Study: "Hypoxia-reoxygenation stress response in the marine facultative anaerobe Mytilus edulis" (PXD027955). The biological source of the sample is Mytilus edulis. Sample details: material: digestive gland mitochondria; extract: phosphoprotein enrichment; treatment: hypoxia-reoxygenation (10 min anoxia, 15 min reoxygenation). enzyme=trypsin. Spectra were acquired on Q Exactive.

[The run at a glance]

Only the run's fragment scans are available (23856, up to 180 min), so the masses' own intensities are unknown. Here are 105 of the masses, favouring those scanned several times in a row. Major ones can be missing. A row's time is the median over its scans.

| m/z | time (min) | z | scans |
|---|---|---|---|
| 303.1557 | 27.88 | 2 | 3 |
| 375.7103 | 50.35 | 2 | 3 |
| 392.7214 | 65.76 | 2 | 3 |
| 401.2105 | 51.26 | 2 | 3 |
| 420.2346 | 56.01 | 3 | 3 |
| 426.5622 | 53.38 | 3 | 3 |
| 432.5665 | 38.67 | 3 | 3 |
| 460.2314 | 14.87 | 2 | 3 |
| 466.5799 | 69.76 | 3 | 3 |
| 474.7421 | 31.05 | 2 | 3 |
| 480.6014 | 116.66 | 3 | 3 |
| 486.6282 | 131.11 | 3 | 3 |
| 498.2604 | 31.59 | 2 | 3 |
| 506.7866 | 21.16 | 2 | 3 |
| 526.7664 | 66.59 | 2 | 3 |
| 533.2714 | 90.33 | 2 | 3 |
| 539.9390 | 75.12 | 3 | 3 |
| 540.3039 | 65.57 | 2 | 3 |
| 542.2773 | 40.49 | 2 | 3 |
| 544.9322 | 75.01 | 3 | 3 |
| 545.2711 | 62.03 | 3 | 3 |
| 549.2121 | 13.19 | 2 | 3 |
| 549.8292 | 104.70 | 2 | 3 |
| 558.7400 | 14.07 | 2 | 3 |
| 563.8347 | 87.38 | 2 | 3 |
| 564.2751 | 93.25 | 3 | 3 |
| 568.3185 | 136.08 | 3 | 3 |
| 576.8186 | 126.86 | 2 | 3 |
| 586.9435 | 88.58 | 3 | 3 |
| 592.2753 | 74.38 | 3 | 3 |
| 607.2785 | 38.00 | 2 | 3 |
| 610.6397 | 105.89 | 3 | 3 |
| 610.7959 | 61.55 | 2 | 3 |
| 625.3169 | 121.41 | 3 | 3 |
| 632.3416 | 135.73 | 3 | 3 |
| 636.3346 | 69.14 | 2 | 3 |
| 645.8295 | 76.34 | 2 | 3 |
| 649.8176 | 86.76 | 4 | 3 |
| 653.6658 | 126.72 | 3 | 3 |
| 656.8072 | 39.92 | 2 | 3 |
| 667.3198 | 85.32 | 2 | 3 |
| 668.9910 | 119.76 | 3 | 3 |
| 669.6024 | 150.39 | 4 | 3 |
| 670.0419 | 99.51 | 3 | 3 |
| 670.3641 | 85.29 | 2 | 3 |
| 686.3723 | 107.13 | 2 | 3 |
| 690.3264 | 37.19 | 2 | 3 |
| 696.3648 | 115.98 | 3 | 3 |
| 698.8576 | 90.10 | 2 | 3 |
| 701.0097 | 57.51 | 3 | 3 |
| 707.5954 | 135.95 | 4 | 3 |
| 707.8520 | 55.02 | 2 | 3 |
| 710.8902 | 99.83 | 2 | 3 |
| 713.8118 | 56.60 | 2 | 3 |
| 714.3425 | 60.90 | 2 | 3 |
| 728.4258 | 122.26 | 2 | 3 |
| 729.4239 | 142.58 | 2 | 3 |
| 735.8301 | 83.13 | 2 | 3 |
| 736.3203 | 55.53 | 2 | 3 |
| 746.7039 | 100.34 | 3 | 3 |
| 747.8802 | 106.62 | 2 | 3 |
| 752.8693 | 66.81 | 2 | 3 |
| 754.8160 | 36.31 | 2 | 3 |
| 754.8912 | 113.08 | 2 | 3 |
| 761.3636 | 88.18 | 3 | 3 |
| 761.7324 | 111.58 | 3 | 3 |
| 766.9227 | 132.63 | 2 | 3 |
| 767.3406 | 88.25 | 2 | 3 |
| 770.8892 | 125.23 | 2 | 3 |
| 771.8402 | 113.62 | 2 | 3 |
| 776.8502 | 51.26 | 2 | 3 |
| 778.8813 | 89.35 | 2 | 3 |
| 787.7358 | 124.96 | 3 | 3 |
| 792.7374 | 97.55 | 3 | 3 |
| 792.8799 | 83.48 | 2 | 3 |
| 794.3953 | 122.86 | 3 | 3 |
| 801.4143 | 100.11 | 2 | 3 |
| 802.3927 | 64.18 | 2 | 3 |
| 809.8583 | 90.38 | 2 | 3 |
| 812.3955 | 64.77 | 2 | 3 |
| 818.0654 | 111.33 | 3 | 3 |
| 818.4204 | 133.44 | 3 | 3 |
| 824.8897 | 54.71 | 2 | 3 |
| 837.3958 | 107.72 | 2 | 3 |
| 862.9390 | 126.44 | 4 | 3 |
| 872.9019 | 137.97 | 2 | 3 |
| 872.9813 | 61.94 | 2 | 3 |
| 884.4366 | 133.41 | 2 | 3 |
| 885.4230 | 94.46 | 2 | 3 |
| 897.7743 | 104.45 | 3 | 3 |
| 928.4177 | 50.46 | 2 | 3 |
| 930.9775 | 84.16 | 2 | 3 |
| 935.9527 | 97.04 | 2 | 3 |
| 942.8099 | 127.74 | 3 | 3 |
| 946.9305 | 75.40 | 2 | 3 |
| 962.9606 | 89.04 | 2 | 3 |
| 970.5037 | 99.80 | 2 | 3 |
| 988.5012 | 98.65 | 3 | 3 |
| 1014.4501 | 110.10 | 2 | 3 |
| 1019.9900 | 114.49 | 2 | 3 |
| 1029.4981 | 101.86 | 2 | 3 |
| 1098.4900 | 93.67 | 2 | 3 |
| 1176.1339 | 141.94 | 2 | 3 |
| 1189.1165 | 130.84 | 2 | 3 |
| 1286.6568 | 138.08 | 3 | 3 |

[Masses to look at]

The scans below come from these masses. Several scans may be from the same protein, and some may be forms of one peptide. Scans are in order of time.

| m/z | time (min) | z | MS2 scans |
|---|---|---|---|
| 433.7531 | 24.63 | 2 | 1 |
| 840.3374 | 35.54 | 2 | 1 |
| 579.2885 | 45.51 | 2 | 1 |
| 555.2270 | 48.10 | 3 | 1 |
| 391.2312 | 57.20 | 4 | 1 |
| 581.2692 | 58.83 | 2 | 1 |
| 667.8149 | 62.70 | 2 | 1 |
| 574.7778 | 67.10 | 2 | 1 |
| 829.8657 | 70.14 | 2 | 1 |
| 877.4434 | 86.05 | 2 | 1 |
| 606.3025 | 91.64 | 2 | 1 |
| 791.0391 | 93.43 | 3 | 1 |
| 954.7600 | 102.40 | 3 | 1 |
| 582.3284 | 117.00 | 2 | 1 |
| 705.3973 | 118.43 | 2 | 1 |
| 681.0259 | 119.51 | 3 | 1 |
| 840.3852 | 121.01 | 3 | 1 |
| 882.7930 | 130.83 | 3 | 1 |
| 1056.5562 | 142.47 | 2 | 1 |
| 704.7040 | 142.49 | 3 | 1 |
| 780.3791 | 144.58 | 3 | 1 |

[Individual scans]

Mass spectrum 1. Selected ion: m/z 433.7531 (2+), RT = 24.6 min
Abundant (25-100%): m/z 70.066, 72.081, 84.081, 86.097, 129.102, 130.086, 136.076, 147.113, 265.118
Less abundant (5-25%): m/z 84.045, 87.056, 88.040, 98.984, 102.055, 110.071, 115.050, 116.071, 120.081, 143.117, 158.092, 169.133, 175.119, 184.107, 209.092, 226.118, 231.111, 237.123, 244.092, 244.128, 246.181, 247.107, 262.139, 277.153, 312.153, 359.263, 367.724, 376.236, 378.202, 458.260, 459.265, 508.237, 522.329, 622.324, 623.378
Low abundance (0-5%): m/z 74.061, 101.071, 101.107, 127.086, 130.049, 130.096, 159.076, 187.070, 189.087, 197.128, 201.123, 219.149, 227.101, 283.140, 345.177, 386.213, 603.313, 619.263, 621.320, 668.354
ID: DKTYLVK
Reliability: 0.99
Assignments:
72.081	Imm-V
74.061	Imm-T
84.081	Imm-K-NH3
86.097	Imm-L/I
88.040	a(1)+
101.107	Imm-K
129.102	y(1)-H2O+
130.086	y(1)-NH3+
136.076	Imm-Y
147.113	y(1)+
226.118	b(2)-H2O+
227.101	b(2)-NH3+
244.128	b(2)+
246.181	y(2)+
345.177	b(3)+
359.263	y(3)+
367.724	y(6)-NH3++
376.236	y(6)++
378.202	int. TYL
508.237	b(4)+
522.329	y(4)+
603.313	b(5)-H2O+
621.320	b(5)+
623.378	y(5)+

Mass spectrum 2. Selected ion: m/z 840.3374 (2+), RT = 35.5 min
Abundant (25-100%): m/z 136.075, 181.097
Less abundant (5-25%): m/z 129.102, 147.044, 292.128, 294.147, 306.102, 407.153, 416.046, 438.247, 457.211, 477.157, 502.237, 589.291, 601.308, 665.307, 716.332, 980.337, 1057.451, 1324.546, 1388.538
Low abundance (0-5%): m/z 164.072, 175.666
ID: YQDSENYDYHAM(+15.99)K
Reliability: 0.99
Assignments:
129.102	y(1)-H2O+
136.075	Imm-Y
292.128	b(2)+
294.147	y(2)+
407.153	b(3)+
438.247	y(4)-CH4SO+
477.157	b(4)-NH3+
502.237	y(4)+
601.308	y(5)-CH4SO+
665.307	y(5)+
716.332	y(6)-CH4SO+
1057.451	y(8)+
1324.546	y(11)-CH4SO+
1388.538	y(11)+

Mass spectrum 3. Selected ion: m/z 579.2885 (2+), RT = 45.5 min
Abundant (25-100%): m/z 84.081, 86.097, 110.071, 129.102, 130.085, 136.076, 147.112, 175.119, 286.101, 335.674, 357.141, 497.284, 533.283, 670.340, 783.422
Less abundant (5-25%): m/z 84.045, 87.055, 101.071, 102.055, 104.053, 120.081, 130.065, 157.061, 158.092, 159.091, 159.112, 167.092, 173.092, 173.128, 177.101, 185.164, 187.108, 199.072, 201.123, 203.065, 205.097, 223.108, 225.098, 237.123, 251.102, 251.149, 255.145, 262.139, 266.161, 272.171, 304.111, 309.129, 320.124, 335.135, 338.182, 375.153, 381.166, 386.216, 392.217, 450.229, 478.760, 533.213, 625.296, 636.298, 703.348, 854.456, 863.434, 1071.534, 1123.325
ID: SDTALHFNPR
Reliability: 0.99
Assignments:
86.097	Imm-L/I
87.055	Imm-N
110.071	Imm-H
120.081	Imm-F
158.092	y(1)-NH3+
173.092	int. TA
175.119	y(1)+
203.065	b(2)+
251.149	int. LH
255.145	y(2)-NH3+
272.171	y(2)+
286.101	b(3)-H2O+
304.111	b(3)+
335.674	y(5)++
357.141	b(4)-H2O+
375.153	b(4)+
386.216	y(3)+
392.217	y(6)++
533.283	y(4)+
625.296	b(6)+
670.340	y(5)+
783.422	y(6)+
854.456	y(7)+

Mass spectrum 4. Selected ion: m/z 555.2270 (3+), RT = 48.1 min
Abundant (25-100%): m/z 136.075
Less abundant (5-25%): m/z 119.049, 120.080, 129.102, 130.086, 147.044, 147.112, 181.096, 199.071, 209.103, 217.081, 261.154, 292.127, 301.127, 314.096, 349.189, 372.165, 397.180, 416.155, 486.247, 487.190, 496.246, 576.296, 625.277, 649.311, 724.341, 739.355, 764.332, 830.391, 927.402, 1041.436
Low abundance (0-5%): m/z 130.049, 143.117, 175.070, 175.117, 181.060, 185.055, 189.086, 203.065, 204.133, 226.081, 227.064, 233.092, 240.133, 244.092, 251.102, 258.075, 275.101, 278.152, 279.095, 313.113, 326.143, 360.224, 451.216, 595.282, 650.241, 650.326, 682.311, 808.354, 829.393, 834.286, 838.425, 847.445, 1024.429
Compared with scan 2, the neutral mass is about 16.00 Da lighter. The peaks in common include scan 2's b(2)+. Shifted by that mass: that scan's y(2)+ to 278.152, y(4)+ to 486.247, y(5)+ to 649.311, y(8)+ to 1041.436.
ID: YQDSENYDYHAMK
Reliability: 0.99
Assignments:
129.102	y(1)-H2O+
130.086	y(1)-NH3+
136.075	Imm-Y
147.112	y(1)+
175.070	int. DS-CO
185.055	int. DS-H2O
189.086	int. SE-CO
199.071	int. SE-H2O
203.065	int. DS
209.103	int. HA
217.081	int. SE
244.092	int. QD
251.102	int. YD-CO
275.101	b(2)-NH3+
278.152	y(2)+
279.095	int. YD
292.127	b(2)+
301.127	int. YH
349.189	y(3)+
372.165	int. YHA
416.155	int. DYH
486.247	y(4)+
487.190	int. DYHA
649.311	y(5)+
764.332	y(6)+
927.402	y(7)+
1024.429	y(8)-NH3+
1041.436	y(8)+

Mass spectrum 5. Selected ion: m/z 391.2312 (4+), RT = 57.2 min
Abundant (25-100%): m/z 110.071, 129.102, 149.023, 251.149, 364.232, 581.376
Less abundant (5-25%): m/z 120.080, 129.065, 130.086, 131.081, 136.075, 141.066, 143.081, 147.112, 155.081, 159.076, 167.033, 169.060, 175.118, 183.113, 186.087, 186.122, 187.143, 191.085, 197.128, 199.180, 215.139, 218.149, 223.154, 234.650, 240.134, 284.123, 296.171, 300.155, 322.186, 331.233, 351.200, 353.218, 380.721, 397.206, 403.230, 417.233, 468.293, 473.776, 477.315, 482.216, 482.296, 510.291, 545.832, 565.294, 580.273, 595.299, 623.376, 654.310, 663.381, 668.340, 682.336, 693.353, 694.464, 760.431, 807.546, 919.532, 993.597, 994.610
ID: TGQGKPGELLIHIAK
Reliability: 0.99
Assignments:
110.071	Imm-H
129.102	y(1)-H2O+
130.086	y(1)-NH3+
131.081	a(2)+
141.066	b(2)-H2O+
147.112	y(1)+
159.076	b(2)+
218.149	y(2)+
234.650	y(4)++
284.123	int. PGE
300.155	int. GEL
322.186	int. HIA
331.233	y(3)+
364.232	int. LIH
397.206	int. PGEL
468.293	y(4)+
477.315	int. LLIH
510.291	int. PGELL
545.832	y(10)++
581.376	y(5)+
623.376	int. PGELLI
694.464	y(6)+
807.546	y(7)+
993.597	y(9)+

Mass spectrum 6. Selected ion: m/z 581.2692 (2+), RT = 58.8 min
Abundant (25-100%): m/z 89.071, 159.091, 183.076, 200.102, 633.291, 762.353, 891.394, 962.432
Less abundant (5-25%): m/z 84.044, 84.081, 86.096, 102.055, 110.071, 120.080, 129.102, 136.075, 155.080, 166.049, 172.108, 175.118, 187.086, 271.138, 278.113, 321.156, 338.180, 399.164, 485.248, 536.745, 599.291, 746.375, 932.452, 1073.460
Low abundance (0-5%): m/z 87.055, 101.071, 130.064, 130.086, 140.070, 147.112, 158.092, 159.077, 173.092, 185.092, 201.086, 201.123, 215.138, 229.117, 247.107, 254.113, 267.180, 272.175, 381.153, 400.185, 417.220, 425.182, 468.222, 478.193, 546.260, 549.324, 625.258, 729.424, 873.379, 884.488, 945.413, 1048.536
ID: AQAEYNFYR
Reliability: 0.99
Assignments:
84.044	Imm-E-H2O
87.055	Imm-N
101.071	Imm-Q
102.055	Imm-E
120.080	Imm-F
136.075	Imm-Y
158.092	y(1)-NH3+
172.108	a(2)+
173.092	int. AE-CO
175.118	y(1)+
183.076	b(2)-NH3+
200.102	b(2)+
201.086	int. AE
254.113	b(3)-NH3+
271.138	b(3)+
278.113	int. YN
321.156	y(2)-NH3+
338.180	y(2)+
425.182	int. YNF
468.222	y(3)-NH3+
478.193	int. AEYN
485.248	y(3)+
536.745	y(8)-H2O++
599.291	y(4)+
762.353	y(5)+
873.379	y(6)-H2O+
891.394	y(6)+
945.413	y(7)-NH3+
962.432	y(7)+
1073.460	y(8)-NH3+

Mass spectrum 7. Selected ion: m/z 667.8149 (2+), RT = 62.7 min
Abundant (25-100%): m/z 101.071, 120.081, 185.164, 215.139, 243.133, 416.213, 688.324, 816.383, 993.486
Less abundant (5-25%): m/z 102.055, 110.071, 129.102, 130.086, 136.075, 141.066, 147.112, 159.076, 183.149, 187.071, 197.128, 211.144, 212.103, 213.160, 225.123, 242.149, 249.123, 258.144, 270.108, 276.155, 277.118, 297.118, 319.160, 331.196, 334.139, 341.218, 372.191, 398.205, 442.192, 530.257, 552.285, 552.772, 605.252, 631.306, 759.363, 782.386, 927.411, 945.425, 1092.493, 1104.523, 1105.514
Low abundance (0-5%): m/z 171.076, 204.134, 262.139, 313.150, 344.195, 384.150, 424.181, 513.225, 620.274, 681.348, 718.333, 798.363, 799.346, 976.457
ID: ELFEGAGTNPGDK
Reliability: 0.99
Assignments:
102.055	a(1)+
120.081	Imm-F
129.102	y(1)-H2O+
130.086	y(1)-NH3+
141.066	int. GT-H2O
147.112	y(1)+
159.076	int. GT
187.071	int. EG
212.103	int. NP
215.139	a(2)+
225.123	b(2)-H2O+
243.133	b(2)+
249.123	int. FE-CO
262.139	y(2)+
270.108	int. PGD
277.118	int. FE
313.150	int. TNP
319.160	y(3)+
334.139	int. FEG
372.191	b(3)-H2O+
384.150	int. NPGD
398.205	y(4)-H2O+
416.213	y(4)+
513.225	y(5)-NH3+
530.257	y(5)+
631.306	y(6)+
688.324	y(7)+
759.363	y(8)+
816.383	y(9)+
927.411	y(10)-H2O+
945.425	y(10)+
1092.493	y(11)+

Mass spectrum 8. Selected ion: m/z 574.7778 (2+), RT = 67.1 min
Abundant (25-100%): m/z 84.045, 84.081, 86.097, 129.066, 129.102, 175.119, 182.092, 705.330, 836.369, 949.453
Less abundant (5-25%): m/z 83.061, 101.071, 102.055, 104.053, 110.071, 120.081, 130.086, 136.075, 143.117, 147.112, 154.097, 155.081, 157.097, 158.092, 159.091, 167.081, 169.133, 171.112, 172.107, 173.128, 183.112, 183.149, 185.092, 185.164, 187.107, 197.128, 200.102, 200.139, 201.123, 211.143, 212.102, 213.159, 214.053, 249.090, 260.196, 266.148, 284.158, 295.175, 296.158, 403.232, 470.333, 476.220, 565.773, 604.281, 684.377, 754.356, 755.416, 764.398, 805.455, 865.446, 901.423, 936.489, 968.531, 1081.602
ID: QAIMTQWDR
Reliability: 0.99
Assignments:
84.045	Imm-Q-NH3
86.097	Imm-L/I
101.071	a(1)+
104.053	Imm-M
158.092	y(1)-NH3+
159.091	Imm-W
172.107	a(2)+
175.119	y(1)+
182.092	b(2)-H2O+
200.102	b(2)+
295.175	b(3)-H2O+
296.158	b(3)-NH3+
476.220	y(3)+
565.773	prec-H2O++
604.281	y(4)+
705.330	y(5)+
836.369	y(6)+
949.453	y(7)+

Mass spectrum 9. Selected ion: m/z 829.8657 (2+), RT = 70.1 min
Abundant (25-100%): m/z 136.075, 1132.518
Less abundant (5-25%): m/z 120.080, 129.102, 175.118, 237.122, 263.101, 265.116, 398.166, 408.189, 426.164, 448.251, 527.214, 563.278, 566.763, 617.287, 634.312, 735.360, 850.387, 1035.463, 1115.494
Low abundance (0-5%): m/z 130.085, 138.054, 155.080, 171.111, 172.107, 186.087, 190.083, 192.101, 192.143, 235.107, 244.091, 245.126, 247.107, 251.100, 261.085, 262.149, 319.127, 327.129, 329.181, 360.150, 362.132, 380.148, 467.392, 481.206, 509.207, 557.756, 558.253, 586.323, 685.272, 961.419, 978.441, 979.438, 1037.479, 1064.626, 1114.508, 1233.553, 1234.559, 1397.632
ID: FDYTPGQDTADSVSR
Reliability: 0.99
Assignments:
120.080	Imm-F
136.075	Imm-Y
155.080	int. PG
175.118	y(1)+
186.087	int. GQ
235.107	a(2)+
237.122	int. YT-CO
244.091	int. QD
245.126	y(2)-NH3+
247.107	int. YT-H2O
262.149	y(2)+
263.101	b(2)+
265.116	int. YT
398.166	a(3)+
426.164	b(3)+
448.251	y(4)+
481.206	y(9)-NH3++
509.207	b(4)-H2O+
527.214	b(4)+
557.756	y(11)-H2O++
558.253	y(11)-NH3++
563.278	y(5)+
566.763	y(11)++
617.287	y(12)++
634.312	y(6)+
735.360	y(7)+
850.387	y(8)+
961.419	y(9)-NH3+
978.441	y(9)+
979.438	y(9)+ isotope
1035.463	y(10)+
1114.508	y(11)-H2O+
1115.494	y(11)-NH3+
1132.518	y(11)+
1233.553	y(12)+
1234.559	y(12)+ isotope

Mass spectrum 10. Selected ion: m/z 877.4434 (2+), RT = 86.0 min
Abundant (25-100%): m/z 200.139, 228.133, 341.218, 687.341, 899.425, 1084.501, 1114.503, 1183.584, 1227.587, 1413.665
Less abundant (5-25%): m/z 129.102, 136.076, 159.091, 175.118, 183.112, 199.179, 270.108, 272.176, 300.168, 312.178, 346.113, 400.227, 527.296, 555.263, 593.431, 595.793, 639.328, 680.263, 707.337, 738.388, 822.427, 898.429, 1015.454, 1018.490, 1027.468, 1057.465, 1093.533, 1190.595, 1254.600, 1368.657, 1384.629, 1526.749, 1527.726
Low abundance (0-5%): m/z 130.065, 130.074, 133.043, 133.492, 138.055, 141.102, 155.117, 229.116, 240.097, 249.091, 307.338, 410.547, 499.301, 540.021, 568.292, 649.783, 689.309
ID: NIIWISEC(+57.02)VAQQHR
Reliability: 0.99
Assignments:
133.043	Imm-C(cam)
159.091	Imm-W
175.118	y(1)+
200.139	a(2)+
228.133	b(2)+
272.176	int. IW-CO
300.168	int. IW
312.178	y(2)+
341.218	b(3)+
499.301	a(4)+
527.296	b(4)+
568.292	y(4)+
639.328	y(5)+
707.337	y(11)++
898.429	y(7)+
1027.468	y(8)+
1114.503	y(9)+
1227.587	y(10)+
1413.665	y(11)+
1526.749	y(12)+

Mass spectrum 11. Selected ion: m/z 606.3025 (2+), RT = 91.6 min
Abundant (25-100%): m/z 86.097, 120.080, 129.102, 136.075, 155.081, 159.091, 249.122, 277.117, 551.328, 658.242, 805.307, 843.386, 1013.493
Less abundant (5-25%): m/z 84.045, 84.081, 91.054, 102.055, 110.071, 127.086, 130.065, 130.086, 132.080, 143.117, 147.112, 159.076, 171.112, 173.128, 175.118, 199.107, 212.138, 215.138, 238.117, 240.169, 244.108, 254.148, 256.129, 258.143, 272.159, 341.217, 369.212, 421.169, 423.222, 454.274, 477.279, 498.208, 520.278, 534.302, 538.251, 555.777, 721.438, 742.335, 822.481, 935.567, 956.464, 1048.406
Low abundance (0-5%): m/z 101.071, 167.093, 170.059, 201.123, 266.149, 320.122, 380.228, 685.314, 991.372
ID: TPGITGFDFEK
Reliability: 0.99
Assignments:
84.045	Imm-E-H2O
84.081	Imm-K-NH3
86.097	Imm-L/I
102.055	Imm-E
120.080	Imm-F
129.102	y(1)-H2O+
130.086	y(1)-NH3+
147.112	y(1)+
171.112	a(2)+
199.107	b(2)+
238.117	b(3)-H2O+
254.148	int. GIT-H2O
256.129	b(3)+
258.143	y(2)-H2O+
272.159	int. GIT
320.122	int. GFD
341.217	a(4)+
369.212	b(4)+
421.169	int. TGFD
423.222	y(3)+
538.251	y(4)+
555.777	y(10)++
685.314	y(5)+
742.335	y(6)+
843.386	y(7)+
956.464	y(8)+
1013.493	y(9)+

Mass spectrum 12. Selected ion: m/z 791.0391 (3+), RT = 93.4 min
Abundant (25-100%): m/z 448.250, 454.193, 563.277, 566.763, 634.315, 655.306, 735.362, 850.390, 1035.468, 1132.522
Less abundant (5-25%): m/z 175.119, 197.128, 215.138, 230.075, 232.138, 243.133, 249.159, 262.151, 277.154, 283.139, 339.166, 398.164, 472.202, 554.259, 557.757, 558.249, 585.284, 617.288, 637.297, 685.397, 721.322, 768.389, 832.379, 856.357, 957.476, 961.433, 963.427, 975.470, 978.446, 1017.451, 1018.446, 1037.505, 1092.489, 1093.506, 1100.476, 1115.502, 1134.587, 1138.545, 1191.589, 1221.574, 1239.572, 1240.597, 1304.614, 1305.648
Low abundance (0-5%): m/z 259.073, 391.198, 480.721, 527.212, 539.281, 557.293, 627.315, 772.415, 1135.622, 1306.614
Against scan 9, the neutral mass is about 712.38 Da heavier. Recurring here: scan 9's y(6)+, y(7)+, y(8)+, y(9)+, y(10)+, y(11)+, y(11)++ and y(12)++. Moved by the same mass: scan 9's b(2)+ to 975.470 (b(8)+ here), b(3)+ to 1138.545 (b(9)+ here).
ID: ELNDIKFDYTPGQDTADSVSR
Reliability: 0.99
Assignments:
175.119	y(1)+
215.138	a(2)+
230.075	int. ND
243.133	b(2)+
262.151	y(2)+
283.139	int. PGQ
339.166	b(3)-H2O+
391.198	int. KFD
398.164	int. PGQD
448.250	y(4)+
454.193	b(4)-H2O+
472.202	b(4)+
480.721	y(9)-H2O++
527.212	int. FDYT
554.259	int. KFDY
557.293	a(5)+
557.757	y(11)-H2O++
558.249	y(11)-NH3++
563.277	y(5)+
566.763	y(11)++
585.284	b(5)+
617.288	y(12)++
634.315	y(6)+
735.362	y(7)+
832.379	y(8)-H2O+
850.390	y(8)+
975.470	b(8)+
978.446	y(9)+
1017.451	y(10)-H2O+
1018.446	y(10)-NH3+
1035.468	y(10)+
1115.502	y(11)-NH3+
1132.522	y(11)+
1138.545	b(9)+
1221.574	b(10)-H2O+

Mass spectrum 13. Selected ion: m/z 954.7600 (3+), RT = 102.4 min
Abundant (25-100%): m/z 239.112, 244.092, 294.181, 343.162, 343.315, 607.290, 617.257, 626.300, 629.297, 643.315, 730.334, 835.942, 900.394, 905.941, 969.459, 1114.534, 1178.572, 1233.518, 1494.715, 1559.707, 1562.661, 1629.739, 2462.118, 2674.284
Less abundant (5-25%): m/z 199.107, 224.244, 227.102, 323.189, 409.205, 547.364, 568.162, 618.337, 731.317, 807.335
ID: HTFVGTPC(+57.02)WM(+15.99)APEVM(+15.99)EQVTGYDFK
Reliability: 0.90
Assignments:
239.112	b(2)+
294.181	y(2)+
409.205	y(3)+
617.257	b(10)++
629.297	y(5)+
643.315	b(6)+
730.334	y(6)+
731.317	y(12)++
900.394	b(8)+
1233.518	b(10)+

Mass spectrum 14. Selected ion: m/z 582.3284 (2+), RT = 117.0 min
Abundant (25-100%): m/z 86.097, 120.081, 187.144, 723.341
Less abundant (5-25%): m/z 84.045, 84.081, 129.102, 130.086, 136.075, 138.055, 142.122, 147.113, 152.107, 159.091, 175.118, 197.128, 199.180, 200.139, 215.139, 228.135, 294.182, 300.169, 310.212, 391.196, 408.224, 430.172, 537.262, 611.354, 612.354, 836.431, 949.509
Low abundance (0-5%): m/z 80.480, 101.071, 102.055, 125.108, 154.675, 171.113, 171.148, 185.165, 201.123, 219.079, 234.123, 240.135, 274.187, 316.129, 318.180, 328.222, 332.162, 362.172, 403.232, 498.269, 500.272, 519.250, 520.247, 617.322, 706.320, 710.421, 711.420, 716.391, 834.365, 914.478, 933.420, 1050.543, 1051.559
ID: LTLLWENFK
Reliability: 0.99
Assignments:
84.045	Imm-E-H2O
84.081	Imm-K-NH3
86.097	Imm-L/I
102.055	Imm-E
120.081	Imm-F
129.102	y(1)-H2O+
130.086	y(1)-NH3+
147.113	y(1)+
159.091	Imm-W
187.144	a(2)+
197.128	b(2)-H2O+
215.139	b(2)+
294.182	y(2)+
300.169	int. LW
310.212	b(3)-H2O+
316.129	int. WE
328.222	b(3)+
362.172	y(5)++
391.196	y(3)-NH3+
408.224	y(3)+
430.172	int. WEN
519.250	y(4)-H2O+
520.247	y(4)-NH3+
537.262	y(4)+
706.320	y(5)-NH3+
723.341	y(5)+
836.431	y(6)+
949.509	y(7)+
1050.543	y(8)+
Further peaks fit a co-eluting peptide: AM(+15.99)IEKDEVVVIGFFK (3+), giving b(2)+ 219.079, b(3)+ 332.162, y(4)+ 498.269, y(5)+ 611.354, y(6)+ 710.421

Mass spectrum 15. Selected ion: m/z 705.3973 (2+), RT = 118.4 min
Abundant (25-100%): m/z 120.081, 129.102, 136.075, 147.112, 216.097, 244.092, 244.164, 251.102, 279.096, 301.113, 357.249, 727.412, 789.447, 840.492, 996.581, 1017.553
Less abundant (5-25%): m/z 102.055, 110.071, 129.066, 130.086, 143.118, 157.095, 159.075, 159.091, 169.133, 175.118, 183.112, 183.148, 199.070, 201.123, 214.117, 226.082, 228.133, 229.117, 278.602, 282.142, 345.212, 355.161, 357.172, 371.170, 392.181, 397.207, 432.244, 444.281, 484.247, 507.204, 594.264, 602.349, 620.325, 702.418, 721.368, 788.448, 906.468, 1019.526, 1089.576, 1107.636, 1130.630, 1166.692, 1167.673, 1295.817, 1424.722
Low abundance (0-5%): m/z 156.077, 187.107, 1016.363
ID: NEGLGVLPWSPLK
Reliability: 0.90
Assignments:
102.055	Imm-E
129.102	y(1)-H2O+
130.086	y(1)-NH3+
147.112	y(1)+
159.091	Imm-W
216.097	a(2)+
226.082	b(2)-H2O+
228.133	int. GLG
244.092	b(2)+
301.113	b(3)+
357.249	y(3)+
371.170	int. PWS
444.281	y(4)+
727.412	y(6)+
840.492	y(7)+
996.581	y(9)+
1166.692	y(11)+
Further peaks fit a co-eluting peptide: DYIDISVAVSTPK (2+), giving y(2)+ 244.164, b(2)+ 279.096, y(3)+ 345.212, b(3)+ 392.181, y(4)+ 432.244, b(4)+ 507.204, y(6)+ 602.349, y(8)+ 788.448

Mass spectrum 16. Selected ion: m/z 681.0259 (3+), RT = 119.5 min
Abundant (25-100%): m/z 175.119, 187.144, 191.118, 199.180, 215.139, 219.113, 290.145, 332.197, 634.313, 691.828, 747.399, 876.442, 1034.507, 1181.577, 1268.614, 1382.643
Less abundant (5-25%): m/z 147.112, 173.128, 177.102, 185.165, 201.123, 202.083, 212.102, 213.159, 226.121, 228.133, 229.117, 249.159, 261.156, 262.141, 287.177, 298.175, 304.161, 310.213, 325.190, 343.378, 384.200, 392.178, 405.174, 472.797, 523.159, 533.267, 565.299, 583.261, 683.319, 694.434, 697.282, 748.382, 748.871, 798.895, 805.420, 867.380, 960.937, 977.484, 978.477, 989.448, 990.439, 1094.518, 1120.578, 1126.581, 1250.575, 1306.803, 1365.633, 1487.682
ID: AFIITINSFGTELTKDDR
Reliability: 0.99
Assignments:
175.119	y(1)+
187.144	int. IT-CO
191.118	a(2)+
202.083	int. NS
215.139	int. IT
219.113	b(2)+
228.133	int. IN
290.145	y(2)+
332.197	b(3)+
405.174	y(3)+
533.267	y(4)+
634.313	y(5)+
683.319	y(12)-NH3++
691.828	y(12)++
747.399	y(6)+
798.895	y(14)++
876.442	y(7)+
977.484	y(8)+
1034.507	y(9)+
1181.577	y(10)+
1268.614	y(11)+
1365.633	y(12)-NH3+
1382.643	y(12)+

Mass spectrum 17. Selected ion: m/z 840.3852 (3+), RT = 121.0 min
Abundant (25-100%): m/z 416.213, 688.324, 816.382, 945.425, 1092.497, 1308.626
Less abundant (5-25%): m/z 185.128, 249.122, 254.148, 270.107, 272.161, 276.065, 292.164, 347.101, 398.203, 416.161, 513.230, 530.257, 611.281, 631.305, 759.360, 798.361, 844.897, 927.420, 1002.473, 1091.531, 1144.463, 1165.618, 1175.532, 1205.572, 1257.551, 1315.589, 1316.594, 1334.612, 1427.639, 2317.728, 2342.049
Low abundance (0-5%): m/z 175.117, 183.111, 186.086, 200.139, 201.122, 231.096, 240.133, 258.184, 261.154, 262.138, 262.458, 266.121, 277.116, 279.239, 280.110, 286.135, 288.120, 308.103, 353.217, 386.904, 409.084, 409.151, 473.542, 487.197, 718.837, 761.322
Compared with scan 7, this peptide measures about 1184.52 Da heavier. Recurring here: scan 7's y(4)+, y(5)+, y(6)+, y(7)+, y(8)+, y(9)+, y(10)+ and y(11)+. Moved by the same mass: that scan's b(2)+ to 1427.639 (b(12)+ here).
ID: AVADC(+57.02)FTEYKELFEGAGTNPGDK
Reliability: 0.99
Assignments:
186.086	int. GAG
231.096	int. TE
249.122	int. FT
262.138	y(2)+
270.107	int. PGD
276.065	int. DC(+57.02)
277.116	int. FE
280.110	int. C(+57.02)F-CO
292.164	int. YK
308.103	int. C(+57.02)F
347.101	int. ADC(+57.02)
398.203	y(4)-H2O+
409.151	int. C(+57.02)FT
416.213	y(4)+
513.230	y(5)-NH3+
530.257	y(5)+
631.305	y(6)+
688.324	y(7)+
759.360	y(8)+
798.361	y(9)-H2O+
816.382	y(9)+
927.420	y(10)-H2O+
945.425	y(10)+
1092.497	y(11)+
1205.572	y(12)+
1316.594	y(13)-H2O+
1334.612	y(13)+
1427.639	b(12)+

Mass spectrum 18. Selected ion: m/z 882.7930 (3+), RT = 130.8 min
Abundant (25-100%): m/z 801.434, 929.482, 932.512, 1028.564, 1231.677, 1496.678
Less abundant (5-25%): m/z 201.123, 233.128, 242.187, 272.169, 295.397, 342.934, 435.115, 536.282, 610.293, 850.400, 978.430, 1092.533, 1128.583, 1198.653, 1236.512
ID: DDYELKDVIGAGATAVVQGAIC(+57.02)KPR
Reliability: 0.90
Assignments:
272.169	y(2)+
610.293	b(11)++
801.434	y(7)+
929.482	y(8)+
978.430	b(8)+
1028.564	y(9)+
1198.653	y(11)+

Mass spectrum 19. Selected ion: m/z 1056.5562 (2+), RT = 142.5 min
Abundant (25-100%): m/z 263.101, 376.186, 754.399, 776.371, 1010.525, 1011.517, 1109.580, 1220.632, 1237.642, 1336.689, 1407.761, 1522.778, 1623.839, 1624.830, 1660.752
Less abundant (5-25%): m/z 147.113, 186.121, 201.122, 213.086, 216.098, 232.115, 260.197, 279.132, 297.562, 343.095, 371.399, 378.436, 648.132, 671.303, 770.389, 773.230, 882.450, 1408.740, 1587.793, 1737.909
ID: FDIITDAVQVQQHLEDLK
Reliability: 0.99
Assignments:
147.113	y(1)+
260.197	y(2)+
263.101	b(2)+
376.186	b(3)+
754.399	y(6)+
776.371	b(7)+
1010.525	y(8)+
1109.580	y(9)+
1220.632	y(10)-NH3+
1237.642	y(10)+
1407.761	y(12)+
1522.778	y(13)+
1623.839	y(14)+
1624.830	y(14)+ isotope
1737.909	b(15)+

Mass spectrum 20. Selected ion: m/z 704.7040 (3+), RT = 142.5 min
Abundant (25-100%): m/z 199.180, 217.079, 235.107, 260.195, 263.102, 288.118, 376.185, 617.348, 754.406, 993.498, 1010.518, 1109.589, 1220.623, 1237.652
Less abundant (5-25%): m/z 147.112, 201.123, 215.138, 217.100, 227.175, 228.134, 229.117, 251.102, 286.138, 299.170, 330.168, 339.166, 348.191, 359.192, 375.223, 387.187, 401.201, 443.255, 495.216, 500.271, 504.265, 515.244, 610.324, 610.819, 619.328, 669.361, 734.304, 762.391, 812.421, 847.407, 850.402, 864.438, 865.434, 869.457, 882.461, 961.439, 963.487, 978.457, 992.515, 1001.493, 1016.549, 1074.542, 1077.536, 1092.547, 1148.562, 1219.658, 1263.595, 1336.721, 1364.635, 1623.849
Same neutral mass as scan 19, at another charge and at about the same time. The peaks in common include scan 19's b(2)+, b(3)+, y(1)+, y(2)+, y(6)+, y(8)+, y(9)+ and y(10)+.
ID: FDIITDAVQVQQHLEDLK
Reliability: 0.99
Assignments:
147.112	y(1)+
199.180	int. II-CO
201.123	int. DI-CO
215.138	int. IT
217.079	int. TD
227.175	int. II
228.134	int. VQ
229.117	int. DI
235.107	a(2)+
260.195	y(2)+
263.102	b(2)+
286.138	int. DAV
288.118	int. TDA
299.170	int. AVQ
348.191	a(3)+
375.223	y(3)+
376.185	b(3)+
387.187	int. TDAV
401.201	int. ITDA
495.216	int. HLED
504.265	y(4)+
610.324	y(10)-H2O++
610.819	y(10)-NH3++
617.348	y(5)+
619.328	y(10)++
754.406	y(6)+
812.421	y(14)++
865.434	y(7)-NH3+
882.461	y(7)+
992.515	y(8)-H2O+
993.498	y(8)-NH3+
1010.518	y(8)+
1109.589	y(9)+
1220.623	y(10)-NH3+
1237.652	y(10)+
1336.721	y(11)+

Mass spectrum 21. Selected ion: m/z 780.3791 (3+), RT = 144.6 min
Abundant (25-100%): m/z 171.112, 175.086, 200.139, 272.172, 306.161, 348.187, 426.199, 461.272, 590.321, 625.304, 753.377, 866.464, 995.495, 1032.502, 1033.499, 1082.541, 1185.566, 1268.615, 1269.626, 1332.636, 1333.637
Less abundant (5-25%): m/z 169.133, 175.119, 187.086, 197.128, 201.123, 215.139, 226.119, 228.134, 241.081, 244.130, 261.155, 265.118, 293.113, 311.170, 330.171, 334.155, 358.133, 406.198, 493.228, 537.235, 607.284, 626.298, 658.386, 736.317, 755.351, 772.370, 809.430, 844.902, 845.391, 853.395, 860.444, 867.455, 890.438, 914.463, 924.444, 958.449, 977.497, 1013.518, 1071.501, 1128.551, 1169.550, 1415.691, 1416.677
ID: GIEPVNDQAFWSEIYELSNK
Reliability: 0.99
Assignments:
171.112	b(2)+
244.130	y(2)-NH3+
261.155	y(2)+
311.170	int. PVN
330.171	y(3)-H2O+
348.187	y(3)+
358.133	int. NDQ
406.198	int. EIY
426.199	int. PVND
461.272	y(4)+
493.228	int. SEIY
590.321	y(5)+
626.298	y(10)-NH3++
753.377	y(6)+
853.395	b(8)+
866.464	y(7)+
924.444	b(9)+
977.497	y(8)-H2O+
995.495	y(8)+
1071.501	b(10)+
1082.541	y(9)+
1268.615	y(10)+
1269.626	y(10)+ isotope
1415.691	y(11)+

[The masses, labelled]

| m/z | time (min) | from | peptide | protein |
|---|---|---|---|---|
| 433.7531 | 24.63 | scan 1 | DKTYLVK | non-specific serine/threonine protein kinase (A0A8S3V6C4) |
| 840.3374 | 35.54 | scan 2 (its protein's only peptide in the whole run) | YQDSENYDYHAM(+15.99)K | Uncharacterized protein (A0A8S3T8K3) (rests on one peptide) |
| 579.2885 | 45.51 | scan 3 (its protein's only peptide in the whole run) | SDTALHFNPR | Galectin (A0A8S3TGA0) (rests on one peptide) |
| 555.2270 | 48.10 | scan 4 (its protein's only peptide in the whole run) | YQDSENYDYHAMK | Uncharacterized protein (A0A8S3T8K3) (rests on one peptide) |
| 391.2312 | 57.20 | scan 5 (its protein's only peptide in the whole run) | TGQGKPGELLIHIAK | UspA domain-containing protein (A0A8S3RL47) (rests on one peptide) |
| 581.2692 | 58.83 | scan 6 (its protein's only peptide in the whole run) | AQAEYNFYR | Reverse transcriptase domain-containing protein (A0A8S3S0S4) (rests on one peptide) |
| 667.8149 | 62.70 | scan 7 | ELFEGAGTNPGDK | ATPeV0D (A0A8S3PWX2) |
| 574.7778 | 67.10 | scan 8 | QAIMTQWDR | Flavin-containing monooxygenase (A0A8S3RID3) |
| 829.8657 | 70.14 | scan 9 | FDYTPGQDTADSVSR | non-specific serine/threonine protein kinase (A0A8S3V6C4) |
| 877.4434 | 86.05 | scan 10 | NIIWISEC(+57.02)VAQQHR | ATPeV0D (A0A8S3PWX2) |
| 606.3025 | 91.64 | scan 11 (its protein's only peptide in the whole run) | TPGITGFDFEK | XDH (A0A8S3UPP9) (rests on one peptide) |
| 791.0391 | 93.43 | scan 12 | ELNDIKFDYTPGQDTADSVSR | non-specific serine/threonine protein kinase (A0A8S3V6C4) |
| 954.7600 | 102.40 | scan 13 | HTFVGTPC(+57.02)WM(+15.99)APEVM(+15.99)EQVTGYDFK | non-specific serine/threonine protein kinase (A0A8S3V6C4) |
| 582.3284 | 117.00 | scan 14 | LTLLWENFK | GDAP1 (A0A8S3TGL8) |
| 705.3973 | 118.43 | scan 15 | NEGLGVLPWSPLK | NADP-dependent oxidoreductase domain-containing protein (A0A8S3RLX1) |
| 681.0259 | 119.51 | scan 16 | AFIITINSFGTELTKDDR | ATPeV0D (A0A8S3PWX2) |
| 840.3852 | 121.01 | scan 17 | AVADC(+57.02)FTEYKELFEGAGTNPGDK | ATPeV0D (A0A8S3PWX2) |
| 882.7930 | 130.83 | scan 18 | DDYELKDVIGAGATAVVQGAIC(+57.02)KPR | non-specific serine/threonine protein kinase (A0A8S3V6C4) |
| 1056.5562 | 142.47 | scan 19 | FDIITDAVQVQQHLEDLK | GDAP1 (A0A8S3TGL8) |
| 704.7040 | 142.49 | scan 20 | FDIITDAVQVQQHLEDLK | GDAP1 (A0A8S3TGL8) |
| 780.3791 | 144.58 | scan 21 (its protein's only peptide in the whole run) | GIEPVNDQAFWSEIYELSNK | IPT/TIG domain-containing protein (A0A8S3R8J3) (rests on one peptide) |

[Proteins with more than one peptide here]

- Scans 1, 9, 12, 13 and 18: 5 peptides of non-specific serine/threonine protein kinase (MEDL_63647, A0A8S3V6C4). These scans cover residues 21-45, 145-168, 257-263 and 360-380 of its 421 residues.
- Scans 7, 10, 16 and 17: 4 peptides of ATPeV0D (MEDL_1625, A0A8S3PWX2). These scans cover residues 149-166, 195-217 and 257-270 of its 280 residues.
- Scans 14, 19 and 20: 2 peptides of GDAP1 (MEDL_45447, A0A8S3TGL8). These scans cover residues 181-198 and 286-294 of its 321 residues.